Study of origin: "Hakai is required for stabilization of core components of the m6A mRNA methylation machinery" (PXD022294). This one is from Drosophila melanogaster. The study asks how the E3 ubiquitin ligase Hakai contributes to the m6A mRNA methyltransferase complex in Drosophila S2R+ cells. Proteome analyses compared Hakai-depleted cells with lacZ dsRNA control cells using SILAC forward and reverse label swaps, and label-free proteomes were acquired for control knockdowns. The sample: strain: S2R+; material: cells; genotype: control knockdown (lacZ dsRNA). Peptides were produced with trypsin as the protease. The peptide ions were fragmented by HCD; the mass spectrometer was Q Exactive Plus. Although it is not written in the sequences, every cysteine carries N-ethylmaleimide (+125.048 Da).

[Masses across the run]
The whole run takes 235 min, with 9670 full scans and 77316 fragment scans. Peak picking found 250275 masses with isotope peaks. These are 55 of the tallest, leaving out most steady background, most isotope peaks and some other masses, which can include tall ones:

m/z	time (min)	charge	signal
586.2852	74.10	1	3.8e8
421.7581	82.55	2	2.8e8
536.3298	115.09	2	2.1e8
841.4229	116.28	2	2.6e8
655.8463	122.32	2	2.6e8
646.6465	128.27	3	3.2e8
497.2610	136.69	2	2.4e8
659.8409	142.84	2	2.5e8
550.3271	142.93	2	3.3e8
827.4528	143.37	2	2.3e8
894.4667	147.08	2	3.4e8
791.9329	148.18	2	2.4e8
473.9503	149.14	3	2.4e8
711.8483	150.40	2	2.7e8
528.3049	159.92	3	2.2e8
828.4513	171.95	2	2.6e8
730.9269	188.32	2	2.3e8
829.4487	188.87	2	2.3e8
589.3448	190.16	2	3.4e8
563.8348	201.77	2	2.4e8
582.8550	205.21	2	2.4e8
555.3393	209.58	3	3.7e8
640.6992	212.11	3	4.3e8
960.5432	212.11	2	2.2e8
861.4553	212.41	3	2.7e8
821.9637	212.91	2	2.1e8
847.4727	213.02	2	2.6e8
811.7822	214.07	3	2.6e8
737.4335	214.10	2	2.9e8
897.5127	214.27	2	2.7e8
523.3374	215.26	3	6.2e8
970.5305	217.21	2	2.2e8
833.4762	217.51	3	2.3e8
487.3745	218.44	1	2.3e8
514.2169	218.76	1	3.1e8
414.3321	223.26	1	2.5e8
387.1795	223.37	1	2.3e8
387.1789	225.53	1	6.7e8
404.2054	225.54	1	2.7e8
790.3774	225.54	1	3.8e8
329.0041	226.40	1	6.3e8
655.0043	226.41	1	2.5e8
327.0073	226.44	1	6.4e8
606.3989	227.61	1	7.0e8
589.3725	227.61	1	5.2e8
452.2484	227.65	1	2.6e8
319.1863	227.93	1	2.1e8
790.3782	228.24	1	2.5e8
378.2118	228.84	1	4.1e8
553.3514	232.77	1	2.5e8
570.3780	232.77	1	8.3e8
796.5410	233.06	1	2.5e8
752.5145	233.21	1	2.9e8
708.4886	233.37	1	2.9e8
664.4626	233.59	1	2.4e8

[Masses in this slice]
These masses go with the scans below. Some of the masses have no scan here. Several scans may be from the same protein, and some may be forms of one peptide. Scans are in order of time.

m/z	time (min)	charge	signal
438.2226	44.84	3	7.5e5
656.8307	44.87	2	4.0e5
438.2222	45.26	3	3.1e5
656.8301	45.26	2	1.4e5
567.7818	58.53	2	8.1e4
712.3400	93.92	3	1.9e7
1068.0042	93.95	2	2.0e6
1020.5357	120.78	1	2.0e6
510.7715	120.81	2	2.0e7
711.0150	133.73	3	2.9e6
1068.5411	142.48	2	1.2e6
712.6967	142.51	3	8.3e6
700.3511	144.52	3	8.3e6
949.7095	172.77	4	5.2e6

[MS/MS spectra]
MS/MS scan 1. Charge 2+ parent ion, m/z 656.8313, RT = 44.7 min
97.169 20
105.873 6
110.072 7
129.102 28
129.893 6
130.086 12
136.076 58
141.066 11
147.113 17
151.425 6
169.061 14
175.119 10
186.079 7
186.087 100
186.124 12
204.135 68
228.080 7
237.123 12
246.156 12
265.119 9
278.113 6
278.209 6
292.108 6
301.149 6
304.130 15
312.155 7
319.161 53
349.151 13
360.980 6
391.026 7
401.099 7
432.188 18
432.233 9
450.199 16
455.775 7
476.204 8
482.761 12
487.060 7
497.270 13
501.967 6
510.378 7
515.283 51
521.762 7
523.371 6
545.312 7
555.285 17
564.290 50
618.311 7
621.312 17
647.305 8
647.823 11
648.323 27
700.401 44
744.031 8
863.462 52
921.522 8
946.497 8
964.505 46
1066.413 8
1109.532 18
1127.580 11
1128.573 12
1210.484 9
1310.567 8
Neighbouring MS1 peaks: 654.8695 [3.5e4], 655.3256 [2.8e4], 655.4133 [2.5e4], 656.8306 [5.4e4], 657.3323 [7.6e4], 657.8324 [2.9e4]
First choice: ANYTYGKPVN[Deamidated]GK - 0.99
Source protein: TEP1-F (Tep4, M9PDR0)
Fragment matches:
97.169 20 none
105.873 6 none
110.072 7 none
129.102 28 y1-H2O+
129.893 6 none
130.086 12 y1-NH3+
136.076 58 immonium Y
141.066 11 none
147.113 17 y1+
151.425 6 none
169.061 14 b2-NH3+
175.119 10 none
186.079 7 none
186.087 100 b2+
186.124 12 y2-H2O+
204.135 68 y2+
228.080 7 none
237.123 12 YT-CO internal
246.156 12 none
265.119 9 YT internal
278.113 6 NY internal
278.209 6 none
292.108 6 none
301.149 6 y3-H2O+
304.130 15 none
312.155 7 PVN[Deamidated] internal
319.161 53 y3+
349.151 13 b3+
360.980 6 none
391.026 7 none
401.099 7 none
432.188 18 b4-H2O+
432.233 9 y8++
450.199 16 b4+
455.775 7 none
476.204 8 none
482.761 12 y9++
487.060 7 none
497.270 13 none
501.967 6 none
510.378 7 none
515.283 51 y5+
521.762 7 none
523.371 6 none
545.312 7 none
555.285 17 y10-H2O++
564.290 50 y10++
618.311 7 none
621.312 17 y11++
647.305 8 none
647.823 11 precursor-H2O++
648.323 27 precursor-NH3++
700.401 44 y7+
744.031 8 none
863.462 52 y8+
921.522 8 none
946.497 8 y9-H2O+
964.505 46 y9+
1066.413 8 none
1109.532 18 b10+
1127.580 11 y10+
1128.573 12 y10+ iso1
1210.484 9 none
1310.567 8 none

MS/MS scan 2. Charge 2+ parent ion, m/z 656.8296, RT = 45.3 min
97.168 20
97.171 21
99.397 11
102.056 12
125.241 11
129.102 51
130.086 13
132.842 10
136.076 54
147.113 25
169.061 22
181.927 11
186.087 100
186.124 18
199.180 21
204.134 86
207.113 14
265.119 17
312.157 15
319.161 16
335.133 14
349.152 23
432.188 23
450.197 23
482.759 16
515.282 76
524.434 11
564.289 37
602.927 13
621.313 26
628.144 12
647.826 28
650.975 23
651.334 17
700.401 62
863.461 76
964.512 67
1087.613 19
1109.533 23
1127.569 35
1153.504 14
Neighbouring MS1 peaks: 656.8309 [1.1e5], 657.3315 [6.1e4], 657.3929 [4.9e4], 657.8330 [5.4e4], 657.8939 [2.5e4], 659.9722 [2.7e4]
The same precursor as scan 1. Shared peaks include that scan's y5+, y7+, y8+, y9+, y9++, y10+, y10++ and y11++.
First choice: ANYTYGKPVN[Deamidated]GK - 0.99
Source protein: TEP1-F (Tep4, M9PDR0)
Fragment matches:
97.168 20 none
97.171 21 none
99.397 11 none
102.056 12 none
125.241 11 none
129.102 51 y1-H2O+
130.086 13 y1-NH3+
132.842 10 none
136.076 54 immonium Y
147.113 25 y1+
169.061 22 b2-NH3+
181.927 11 none
186.087 100 b2+
186.124 18 y2-H2O+
199.180 21 none
204.134 86 y2+
207.113 14 none
265.119 17 YT internal
312.157 15 PVN[Deamidated] internal
319.161 16 y3+
335.133 14 none
349.152 23 b3+
432.188 23 b4-H2O+
450.197 23 b4+
482.759 16 y9++
515.282 76 y5+
524.434 11 none
564.289 37 y10++
602.927 13 none
621.313 26 y11++
628.144 12 none
647.826 28 precursor-H2O++
650.975 23 none
651.334 17 none
700.401 62 y7+
863.461 76 y8+
964.512 67 y9+
1087.613 19 none
1109.533 23 b10+
1127.569 35 y10+
1153.504 14 none

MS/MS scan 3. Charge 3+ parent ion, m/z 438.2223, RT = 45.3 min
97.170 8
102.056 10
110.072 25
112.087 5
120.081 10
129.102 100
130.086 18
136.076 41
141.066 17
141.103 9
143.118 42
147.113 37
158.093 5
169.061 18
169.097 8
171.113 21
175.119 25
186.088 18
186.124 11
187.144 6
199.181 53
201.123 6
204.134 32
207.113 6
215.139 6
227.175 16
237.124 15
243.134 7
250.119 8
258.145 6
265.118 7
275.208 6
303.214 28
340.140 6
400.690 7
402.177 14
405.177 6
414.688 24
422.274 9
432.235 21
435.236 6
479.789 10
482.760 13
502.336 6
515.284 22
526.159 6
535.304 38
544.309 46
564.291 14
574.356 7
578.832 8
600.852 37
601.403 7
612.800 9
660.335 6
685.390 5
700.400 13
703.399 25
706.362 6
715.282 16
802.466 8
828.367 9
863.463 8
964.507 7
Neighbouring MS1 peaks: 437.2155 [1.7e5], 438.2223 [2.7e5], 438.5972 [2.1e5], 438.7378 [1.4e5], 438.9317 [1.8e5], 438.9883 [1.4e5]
The same neutral mass as scan 2, in a different charge state and at about the same time. Recurring here: scan 2's y1+, y2+, y5+, y7+, y8+, y9+, y9++ and y10++.
First choice: ANYTYGKPVN[Deamidated]GK - 0.95
Source protein: TEP1-F (Tep4, M9PDR0)
Fragment matches:
97.170 8 none
102.056 10 none
110.072 25 none
112.087 5 none
120.081 10 none
129.102 100 y1-H2O+
130.086 18 y1-NH3+
136.076 41 immonium Y
141.066 17 none
141.103 9 none
143.118 42 none
147.113 37 y1+
158.093 5 a2+
169.061 18 b2-NH3+
169.097 8 none
171.113 21 none
175.119 25 none
186.088 18 b2+
186.124 11 y2-H2O+
187.144 6 none
199.181 53 none
201.123 6 none
204.134 32 y2+
207.113 6 none
215.139 6 none
227.175 16 none
237.124 15 none
243.134 7 none
250.119 8 none
258.145 6 y5++
265.118 7 none
275.208 6 none
303.214 28 none
340.140 6 none
400.690 7 none
402.177 14 none
405.177 6 none
414.688 24 none
422.274 9 none
432.235 21 y8++
435.236 6 none
479.789 10 none
482.760 13 y9++
502.336 6 none
515.284 22 y5+
526.159 6 none
535.304 38 none
544.309 46 none
564.291 14 y10++
574.356 7 none
578.832 8 none
600.852 37 none
601.403 7 none
612.800 9 y11-NH3++
660.335 6 none
685.390 5 none
700.400 13 y7+
703.399 25 none
706.362 6 none
715.282 16 none
802.466 8 none
828.367 9 none
863.463 8 y8+
964.507 7 y9+

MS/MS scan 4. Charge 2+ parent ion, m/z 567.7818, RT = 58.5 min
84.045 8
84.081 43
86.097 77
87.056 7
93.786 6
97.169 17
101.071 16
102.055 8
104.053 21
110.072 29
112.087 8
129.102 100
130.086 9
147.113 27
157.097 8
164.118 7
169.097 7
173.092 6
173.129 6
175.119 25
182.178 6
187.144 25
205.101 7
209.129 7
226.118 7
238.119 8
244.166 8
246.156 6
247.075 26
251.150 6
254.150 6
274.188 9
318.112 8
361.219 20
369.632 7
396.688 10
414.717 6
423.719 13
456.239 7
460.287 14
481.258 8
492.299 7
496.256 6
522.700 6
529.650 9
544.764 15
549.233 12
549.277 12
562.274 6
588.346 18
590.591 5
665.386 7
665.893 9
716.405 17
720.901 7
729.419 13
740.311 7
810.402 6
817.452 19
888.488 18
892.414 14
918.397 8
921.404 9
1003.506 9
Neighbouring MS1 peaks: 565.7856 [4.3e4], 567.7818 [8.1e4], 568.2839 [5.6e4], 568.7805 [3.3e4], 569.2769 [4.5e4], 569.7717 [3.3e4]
First choice: MDATQQVSVR - 0.99
Source protein: TEP1-F (Tep4, M9PDR0)
Fragment matches:
84.045 8 immonium Q-NH3
84.081 43 none
86.097 77 none
87.056 7 none
93.786 6 none
97.169 17 none
101.071 16 immonium Q
102.055 8 none
104.053 21 immonium M
110.072 29 none
112.087 8 immonium R-NH3
129.102 100 none
130.086 9 none
147.113 27 none
157.097 8 none
164.118 7 none
169.097 7 none
173.092 6 none
173.129 6 none
175.119 25 y1+
182.178 6 none
187.144 25 none
205.101 7 none
209.129 7 none
226.118 7 none
238.119 8 none
244.166 8 none
246.156 6 none
247.075 26 b2+
251.150 6 none
254.150 6 none
274.188 9 y2+
318.112 8 b3+
361.219 20 y3+
369.632 7 none
396.688 10 none
414.717 6 none
423.719 13 none
456.239 7 none
460.287 14 y4+
481.258 8 none
492.299 7 none
496.256 6 none
522.700 6 none
529.650 9 none
544.764 15 none
549.233 12 none
549.277 12 none
562.274 6 none
588.346 18 y5+
590.591 5 none
665.386 7 none
665.893 9 none
716.405 17 y6+
720.901 7 none
729.419 13 none
740.311 7 none
810.402 6 none
817.452 19 y7+
888.488 18 y8+
892.414 14 none
918.397 8 none
921.404 9 none
1003.506 9 none

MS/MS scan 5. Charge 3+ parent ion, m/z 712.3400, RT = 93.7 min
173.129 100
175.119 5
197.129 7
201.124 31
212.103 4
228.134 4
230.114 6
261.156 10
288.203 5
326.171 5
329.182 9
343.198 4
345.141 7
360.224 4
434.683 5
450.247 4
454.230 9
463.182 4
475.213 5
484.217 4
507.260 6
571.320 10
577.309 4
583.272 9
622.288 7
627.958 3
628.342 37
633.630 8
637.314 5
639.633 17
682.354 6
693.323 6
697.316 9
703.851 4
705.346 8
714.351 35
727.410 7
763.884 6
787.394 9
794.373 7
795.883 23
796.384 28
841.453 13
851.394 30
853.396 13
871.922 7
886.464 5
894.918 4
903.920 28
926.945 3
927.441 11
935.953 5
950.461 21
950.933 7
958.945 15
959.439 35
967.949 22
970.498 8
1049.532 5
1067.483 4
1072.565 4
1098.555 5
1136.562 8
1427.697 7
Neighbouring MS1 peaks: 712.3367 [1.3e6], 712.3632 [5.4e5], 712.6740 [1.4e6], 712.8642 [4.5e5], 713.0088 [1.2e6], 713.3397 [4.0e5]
First choice: TVQTDYPGHSVVGTADM[Oxidation]VGGK - 0.99
Source protein: TEP1-F (Tep4, M9PDR0)
Fragment matches:
173.129 100 a2+
175.119 5 none
197.129 7 none
201.124 31 b2+
212.103 4 QT-H2O internal
228.134 4 VQ internal
230.114 6 QT internal
261.156 10 y3+
288.203 5 none
326.171 5 none
329.182 9 b3+
343.198 4 y4-NH3+
345.141 7 QTD internal
360.224 4 y4+
434.683 5 none
450.247 4 none
454.230 9 none
463.182 4 none
475.213 5 none
484.217 4 none
507.260 6 y5+
571.320 10 none
577.309 4 PGHSVV internal
583.272 9 none
622.288 7 y6+
627.958 3 none
628.342 37 none
633.630 8 none
637.314 5 y13++
639.633 17 none
682.354 6 y15-CH4SO++
693.323 6 y7+
697.316 9 none
703.851 4 none
705.346 8 y15-H2O++
714.351 35 y15++
727.410 7 none
763.884 6 y16-CH4SO++
787.394 9 y9-CH4SO+
794.373 7 y8+
795.883 23 y16++
796.384 28 y16++ iso1
841.453 13 none
851.394 30 y9+
853.396 13 y17++
871.922 7 y18-CH4SO++
886.464 5 y10-CH4SO+
894.918 4 y18-H2O++
903.920 28 y18++
926.945 3 none
927.441 11 none
935.953 5 y19-CH4SO++
950.461 21 y10+
950.933 7 none
958.945 15 y19-H2O++
959.439 35 y19-NH3++
967.949 22 y19++
970.498 8 none
1049.532 5 y11+
1067.483 4 none
1072.565 4 y12-CH4SO+
1098.555 5 none
1136.562 8 y12+
1427.697 7 y15+

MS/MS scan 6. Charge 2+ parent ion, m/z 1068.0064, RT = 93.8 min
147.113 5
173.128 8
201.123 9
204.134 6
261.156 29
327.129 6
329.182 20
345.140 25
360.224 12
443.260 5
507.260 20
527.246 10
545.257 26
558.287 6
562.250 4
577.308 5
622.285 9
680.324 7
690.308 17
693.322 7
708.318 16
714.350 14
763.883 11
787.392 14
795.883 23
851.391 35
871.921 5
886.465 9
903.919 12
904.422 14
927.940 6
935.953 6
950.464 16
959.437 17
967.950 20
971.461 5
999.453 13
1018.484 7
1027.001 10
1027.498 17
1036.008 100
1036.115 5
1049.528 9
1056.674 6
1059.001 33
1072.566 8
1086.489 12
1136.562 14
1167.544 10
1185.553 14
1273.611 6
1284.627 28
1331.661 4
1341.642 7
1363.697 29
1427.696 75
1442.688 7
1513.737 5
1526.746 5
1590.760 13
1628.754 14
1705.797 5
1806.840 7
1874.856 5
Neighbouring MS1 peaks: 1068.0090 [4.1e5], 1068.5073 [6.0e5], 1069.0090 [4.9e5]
The same neutral mass as scan 5, in a different charge state and at about the same time. Recurring here: scan 5's y10+, y11+, y12+, y15+, y15++, y16++, y18++ and y19++.
First choice: TVQTDYPGHSVVGTADM[Oxidation]VGGK - 0.99
Source protein: TEP1-F (Tep4, M9PDR0)
Fragment matches:
147.113 5 y1+
173.128 8 a2+
201.123 9 b2+
204.134 6 y2+
261.156 29 y3+
327.129 6 QTD-H2O internal
329.182 20 b3+
345.140 25 QTD internal
360.224 12 y4+
443.260 5 y5-CH4SO+
507.260 20 y5+
527.246 10 b5-H2O+
545.257 26 b5+
558.287 6 y6-CH4SO+
562.250 4 none
577.308 5 PGHSVV internal
622.285 9 y6+
680.324 7 a6+
690.308 17 b6-H2O+
693.322 7 y7+
708.318 16 b6+
714.350 14 y15++
763.883 11 y16-CH4SO++
787.392 14 y9-CH4SO+
795.883 23 y16++
851.391 35 y9+
871.921 5 y18-CH4SO++
886.465 9 y10-CH4SO+
903.919 12 y18++
904.422 14 y18++ iso1
927.940 6 none
935.953 6 y19-CH4SO++
950.464 16 y10+
959.437 17 y19-NH3++
967.950 20 y19++
971.461 5 a9+
999.453 13 b9+
1018.484 7 none
1027.001 10 none
1027.498 17 none
1036.008 100 precursor-CH4SO++
1036.115 5 none
1049.528 9 y11+
1056.674 6 none
1059.001 33 precursor-H2O++
1072.566 8 y12-CH4SO+
1086.489 12 b10+
1136.562 14 y12+
1167.544 10 b11-H2O+
1185.553 14 b11+
1273.611 6 y13+
1284.627 28 b12+
1331.661 4 none
1341.642 7 b13+
1363.697 29 y15-CH4SO+
1427.696 75 y15+
1442.688 7 b14+
1513.737 5 b15+
1526.746 5 none
1590.760 13 y16+
1628.754 14 b16+
1705.797 5 y17+
1806.840 7 y18+
1874.856 5 b18+

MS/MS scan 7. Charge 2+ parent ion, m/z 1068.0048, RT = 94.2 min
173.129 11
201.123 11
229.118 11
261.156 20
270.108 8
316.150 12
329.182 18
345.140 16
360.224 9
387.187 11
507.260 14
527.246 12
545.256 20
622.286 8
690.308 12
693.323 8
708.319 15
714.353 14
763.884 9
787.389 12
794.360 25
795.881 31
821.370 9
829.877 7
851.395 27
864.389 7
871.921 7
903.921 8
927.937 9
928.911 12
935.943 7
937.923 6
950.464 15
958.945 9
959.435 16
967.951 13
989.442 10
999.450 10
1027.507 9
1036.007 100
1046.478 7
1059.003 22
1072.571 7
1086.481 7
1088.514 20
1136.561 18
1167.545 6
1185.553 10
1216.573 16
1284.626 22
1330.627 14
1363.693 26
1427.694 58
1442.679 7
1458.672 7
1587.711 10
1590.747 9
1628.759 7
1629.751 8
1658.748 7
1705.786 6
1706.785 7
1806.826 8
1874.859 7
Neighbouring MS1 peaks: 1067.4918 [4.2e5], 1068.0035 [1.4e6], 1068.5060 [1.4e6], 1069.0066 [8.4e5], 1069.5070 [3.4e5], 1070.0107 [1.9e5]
The same neutral mass as scan 5, at another charge. The peaks in common include scan 5's y9+, y10+, y12+, y15+, y15++, y16++, y18++ and y19++.
First choice: TVQTDYPGHSVVGTADM[Oxidation]VGGK - 0.99
Source protein: TEP1-F (Tep4, M9PDR0)
Fragment matches:
173.129 11 a2+
201.123 11 b2+
229.118 11 none
261.156 20 y3+
270.108 8 none
316.150 12 none
329.182 18 b3+
345.140 16 QTD internal
360.224 9 y4+
387.187 11 none
507.260 14 y5+
527.246 12 b5-H2O+
545.256 20 b5+
622.286 8 y6+
690.308 12 b6-H2O+
693.323 8 y7+
708.319 15 b6+
714.353 14 y15++
763.884 9 y16-CH4SO++
787.389 12 y9-CH4SO+
794.360 25 none
795.881 31 y16++
821.370 9 none
829.877 7 none
851.395 27 y9+
864.389 7 none
871.921 7 y18-CH4SO++
903.921 8 y18++
927.937 9 none
928.911 12 none
935.943 7 none
937.923 6 b18++
950.464 15 y10+
958.945 9 y19-H2O++
959.435 16 y19-NH3++
967.951 13 y19++
989.442 10 none
999.450 10 b9+
1027.507 9 none
1036.007 100 precursor-CH4SO++
1046.478 7 none
1059.003 22 precursor-H2O++
1072.571 7 none
1086.481 7 b10+
1088.514 20 none
1136.561 18 y12+
1167.545 6 b11-H2O+
1185.553 10 b11+
1216.573 16 none
1284.626 22 b12+
1330.627 14 y14+
1363.693 26 y15-CH4SO+
1427.694 58 y15+
1442.679 7 b14+
1458.672 7 none
1587.711 10 none
1590.747 9 y16+
1628.759 7 b16+
1629.751 8 b16+ iso1
1658.748 7 none
1705.786 6 y17+
1706.785 7 y17+ iso1
1806.826 8 y18+
1874.859 7 b18+

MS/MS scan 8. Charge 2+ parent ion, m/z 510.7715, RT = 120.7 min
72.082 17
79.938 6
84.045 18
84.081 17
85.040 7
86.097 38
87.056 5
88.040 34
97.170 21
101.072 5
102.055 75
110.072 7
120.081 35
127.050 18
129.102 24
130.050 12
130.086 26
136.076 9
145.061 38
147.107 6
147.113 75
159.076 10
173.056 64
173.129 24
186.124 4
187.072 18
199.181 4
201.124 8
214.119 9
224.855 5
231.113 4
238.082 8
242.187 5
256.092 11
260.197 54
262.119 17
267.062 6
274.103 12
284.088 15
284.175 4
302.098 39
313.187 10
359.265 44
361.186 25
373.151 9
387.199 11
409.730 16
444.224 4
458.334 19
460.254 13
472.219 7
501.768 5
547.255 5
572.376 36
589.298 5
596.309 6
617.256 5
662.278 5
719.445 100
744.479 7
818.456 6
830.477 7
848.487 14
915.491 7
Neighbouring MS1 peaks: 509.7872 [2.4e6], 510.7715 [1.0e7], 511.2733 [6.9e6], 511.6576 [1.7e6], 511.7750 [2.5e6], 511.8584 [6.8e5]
First choice: DGEFNVVLK - 0.99
Source protein: TEP1-F (Tep4, M9PDR0)
Fragment matches:
72.082 17 immonium V
79.938 6 none
84.045 18 immonium E-H2O
84.081 17 immonium K-NH3
85.040 7 none
86.097 38 immonium L/I
87.056 5 immonium N
88.040 34 a1+
97.170 21 none
101.072 5 none
102.055 75 immonium E
110.072 7 none
120.081 35 immonium F
127.050 18 none
129.102 24 y1-H2O+
130.050 12 none
130.086 26 y1-NH3+
136.076 9 none
145.061 38 a2+
147.107 6 none
147.113 75 y1+
159.076 10 GE-CO internal
173.056 64 b2+
173.129 24 none
186.124 4 NV-CO internal
187.072 18 GE internal
199.181 4 none
201.124 8 none
214.119 9 NV internal
224.855 5 none
231.113 4 none
238.082 8 none
242.187 5 y2-H2O+
256.092 11 none
260.197 54 y2+
262.119 17 FN internal
267.062 6 none
274.103 12 a3+
284.088 15 b3-H2O+
284.175 4 none
302.098 39 b3+
313.187 10 NVV internal
359.265 44 y3+
361.186 25 FNV internal
373.151 9 none
387.199 11 none
409.730 16 none
444.224 4 none
458.334 19 y4+
460.254 13 FNVV internal
472.219 7 none
501.768 5 precursor-H2O++
547.255 5 none
572.376 36 y5+
589.298 5 none
596.309 6 none
617.256 5 none
662.278 5 b6+
719.445 100 y6+
744.479 7 none
818.456 6 none
830.477 7 y7-H2O+
848.487 14 y7+
915.491 7 none

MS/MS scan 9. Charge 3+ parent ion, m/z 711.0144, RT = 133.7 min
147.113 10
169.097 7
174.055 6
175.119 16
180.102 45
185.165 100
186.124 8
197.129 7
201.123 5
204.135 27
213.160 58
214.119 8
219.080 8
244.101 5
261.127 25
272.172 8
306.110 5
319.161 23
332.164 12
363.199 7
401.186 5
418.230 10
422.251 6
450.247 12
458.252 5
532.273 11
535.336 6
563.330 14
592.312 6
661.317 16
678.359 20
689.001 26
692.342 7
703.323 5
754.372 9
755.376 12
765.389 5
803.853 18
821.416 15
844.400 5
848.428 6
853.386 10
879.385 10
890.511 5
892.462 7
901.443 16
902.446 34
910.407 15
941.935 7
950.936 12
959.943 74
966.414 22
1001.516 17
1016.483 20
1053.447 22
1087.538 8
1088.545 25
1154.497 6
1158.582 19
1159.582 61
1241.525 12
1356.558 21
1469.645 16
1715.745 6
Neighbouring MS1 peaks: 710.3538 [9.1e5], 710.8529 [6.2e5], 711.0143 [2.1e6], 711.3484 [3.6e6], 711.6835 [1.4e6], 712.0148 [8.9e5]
First choice: VLVNVHLDSTSSW[Dioxidation]ENVDGK - 0.90
Source protein: TEP1-F (Tep4, M9PDR0)
Fragment matches:
147.113 10 y1+
169.097 7 none
174.055 6 none
175.119 16 none
180.102 45 none
185.165 100 a2+
186.124 8 y2-H2O+
197.129 7 none
201.123 5 none
204.135 27 y2+
213.160 58 b2+
214.119 8 VN internal
219.080 8 none
244.101 5 none
261.127 25 none
272.172 8 none
306.110 5 SW[Dioxidation] internal
319.161 23 y3+
332.164 12 none
363.199 7 none
401.186 5 none
418.230 10 y4+
422.251 6 none
450.247 12 VNVH internal
458.252 5 none
532.273 11 y5+
535.336 6 none
563.330 14 none
592.312 6 none
661.317 16 y6+
678.359 20 none
689.001 26 none
692.342 7 none
703.323 5 none
754.372 9 none
755.376 12 none
765.389 5 none
803.853 18 y14++
821.416 15 none
844.400 5 none
848.428 6 none
853.386 10 y15++
879.385 10 y7+
890.511 5 b8+
892.462 7 none
901.443 16 none
902.446 34 none
910.407 15 y16++
941.935 7 none
950.936 12 y17-H2O++
959.943 74 y17++
966.414 22 y8+
1001.516 17 none
1016.483 20 y18++
1053.447 22 y9+
1087.538 8 none
1088.545 25 none
1154.497 6 y10+
1158.582 19 none
1159.582 61 none
1241.525 12 y11+
1356.558 21 y12+
1469.645 16 y13+
1715.745 6 none

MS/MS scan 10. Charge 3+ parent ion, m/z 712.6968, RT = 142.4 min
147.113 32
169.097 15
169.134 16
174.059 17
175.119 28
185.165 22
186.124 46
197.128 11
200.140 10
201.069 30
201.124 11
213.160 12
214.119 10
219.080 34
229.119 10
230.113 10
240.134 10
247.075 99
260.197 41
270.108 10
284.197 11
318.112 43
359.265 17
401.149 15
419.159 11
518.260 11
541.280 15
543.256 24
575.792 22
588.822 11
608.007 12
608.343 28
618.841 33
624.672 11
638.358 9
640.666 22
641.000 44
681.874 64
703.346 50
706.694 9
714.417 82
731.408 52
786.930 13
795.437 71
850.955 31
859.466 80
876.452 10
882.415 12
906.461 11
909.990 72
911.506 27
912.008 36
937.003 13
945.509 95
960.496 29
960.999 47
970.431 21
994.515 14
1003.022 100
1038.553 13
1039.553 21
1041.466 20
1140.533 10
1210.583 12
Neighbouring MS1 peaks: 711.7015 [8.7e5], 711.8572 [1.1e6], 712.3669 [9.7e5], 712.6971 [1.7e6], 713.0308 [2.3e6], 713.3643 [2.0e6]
Relative to scan 8, the neutral mass is about 1115.54 Da heavier. Recurring here: that scan's y1+, y2+ and y3+.
First choice: MDATQQVSVRDGEFNVVLK - 0.99
Source protein: TEP1-F (Tep4, M9PDR0)
Fragment matches:
147.113 32 y1+
169.097 15 none
169.134 16 none
174.059 17 none
175.119 28 none
185.165 22 VL-CO internal
186.124 46 NV-CO internal
197.128 11 none
200.140 10 none
201.069 30 none
201.124 11 none
213.160 12 VL internal
214.119 10 NV internal
219.080 34 a2+
229.119 10 none
230.113 10 TQ internal
240.134 10 none
247.075 99 b2+
260.197 41 y2+
270.108 10 none
284.197 11 none
318.112 43 b3+
359.265 17 y3+
401.149 15 b4-H2O+
419.159 11 b4+
518.260 11 none
541.280 15 none
543.256 24 none
575.792 22 none
588.822 11 y10++
608.007 12 none
608.343 28 none
618.841 33 none
624.672 11 none
638.358 9 y11++
640.666 22 none
641.000 44 none
681.874 64 y12++
703.346 50 none
706.694 9 precursor-H2O+++
714.417 82 none
731.408 52 y13++
786.930 13 y14-NH3++
795.437 71 y14++
850.955 31 y15-NH3++
859.466 80 y15++
876.452 10 none
882.415 12 none
906.461 11 none
909.990 72 y16++
911.506 27 none
912.008 36 none
937.003 13 y17-NH3++
945.509 95 y17++
960.496 29 none
960.999 47 none
970.431 21 none
994.515 14 y18-NH3++
1003.022 100 y18++
1038.553 13 none
1039.553 21 none
1041.466 20 none
1140.533 10 none
1210.583 12 none

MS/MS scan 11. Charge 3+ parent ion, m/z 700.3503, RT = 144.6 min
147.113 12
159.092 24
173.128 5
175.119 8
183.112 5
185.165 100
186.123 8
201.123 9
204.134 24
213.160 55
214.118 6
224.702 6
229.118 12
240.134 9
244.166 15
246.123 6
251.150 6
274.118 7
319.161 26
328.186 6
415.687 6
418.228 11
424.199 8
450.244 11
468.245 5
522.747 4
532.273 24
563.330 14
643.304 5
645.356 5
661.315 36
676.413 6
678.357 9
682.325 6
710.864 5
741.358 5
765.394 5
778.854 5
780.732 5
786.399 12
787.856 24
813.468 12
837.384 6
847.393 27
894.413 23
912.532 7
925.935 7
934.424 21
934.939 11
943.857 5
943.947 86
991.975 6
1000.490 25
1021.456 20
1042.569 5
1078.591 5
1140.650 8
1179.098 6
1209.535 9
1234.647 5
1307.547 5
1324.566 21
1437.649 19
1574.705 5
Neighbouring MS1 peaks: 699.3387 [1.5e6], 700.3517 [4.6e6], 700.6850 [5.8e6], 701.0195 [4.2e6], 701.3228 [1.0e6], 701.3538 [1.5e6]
Against scan 9, the neutral mass is about 31.99 Da lighter. Recurring here: that scan's b2+, y1+, y2+, y3+, y4+, y5+ and y6+. Shifted by that mass: scan 9's y7+ to 847.39, y8+ to 934.42, y9+ to 1021.46, y11+ to 1209.54, y12+ to 1324.57.
First choice: VLVNVHLDSTSSWENVDGK - 0.99
Source protein: TEP1-F (Tep4, M9PDR0)
Fragment matches:
147.113 12 y1+
159.092 24 immonium W
173.128 5 none
175.119 8 none
183.112 5 none
185.165 100 a2+
186.123 8 y2-H2O+
201.123 9 LD-CO internal
204.134 24 y2+
213.160 55 b2+
214.118 6 VN internal
224.702 6 none
229.118 12 LD internal
240.134 9 none
244.166 15 none
246.123 6 SW-CO internal
251.150 6 HL internal
274.118 7 SW internal
319.161 26 y3+
328.186 6 none
415.687 6 y7-NH3++
418.228 11 y4+
424.199 8 y7++
450.244 11 VNVH internal
468.245 5 none
522.747 4 none
532.273 24 y5+
563.330 14 none
643.304 5 y6-H2O+
645.356 5 none
661.315 36 y6+
676.413 6 none
678.357 9 none
682.325 6 none
710.864 5 b13-H2O++
741.358 5 none
765.394 5 none
778.854 5 y14-H2O++
780.732 5 none
786.399 12 none
787.856 24 y14++
813.468 12 none
837.384 6 y15++
847.393 27 y7+
894.413 23 y16++
912.532 7 none
925.935 7 none
934.424 21 y8+
934.939 11 y17-H2O++
943.857 5 none
943.947 86 y17++
991.975 6 y18-NH3++
1000.490 25 y18++
1021.456 20 y9+
1042.569 5 none
1078.591 5 b10+
1140.650 8 none
1179.098 6 none
1209.535 9 y11+
1234.647 5 b12-H2O+
1307.547 5 y12-NH3+
1324.566 21 y12+
1437.649 19 y13+
1574.705 5 y14+

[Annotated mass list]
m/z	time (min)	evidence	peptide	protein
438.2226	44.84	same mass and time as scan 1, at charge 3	ANYTYGKPVN[Deamidated]GK	Tep4
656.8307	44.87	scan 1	ANYTYGKPVN[Deamidated]GK	Tep4
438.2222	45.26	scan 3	ANYTYGKPVN[Deamidated]GK	Tep4
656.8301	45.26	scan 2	ANYTYGKPVN[Deamidated]GK	Tep4
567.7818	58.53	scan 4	MDATQQVSVR	Tep4
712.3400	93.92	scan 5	TVQTDYPGHSVVGTADM[Oxidation]VGGK	Tep4
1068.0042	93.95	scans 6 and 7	TVQTDYPGHSVVGTADM[Oxidation]VGGK	Tep4
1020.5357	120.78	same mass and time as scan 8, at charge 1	DGEFNVVLK	Tep4
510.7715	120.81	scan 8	DGEFNVVLK	Tep4
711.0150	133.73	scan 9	VLVNVHLDSTSSW[Dioxidation]ENVDGK	Tep4
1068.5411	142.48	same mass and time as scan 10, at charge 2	MDATQQVSVRDGEFNVVLK	Tep4
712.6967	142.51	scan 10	MDATQQVSVRDGEFNVVLK	Tep4
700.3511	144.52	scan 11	VLVNVHLDSTSSWENVDGK	Tep4
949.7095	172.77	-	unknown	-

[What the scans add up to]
- Scans 1, 2, 3, 4, 5, 6, 7, 8, 9, 10 and 11: 6 peptides of TEP1-F (Tep4, M9PDR0). These scans cover residues 252-322 of its 1498 residues.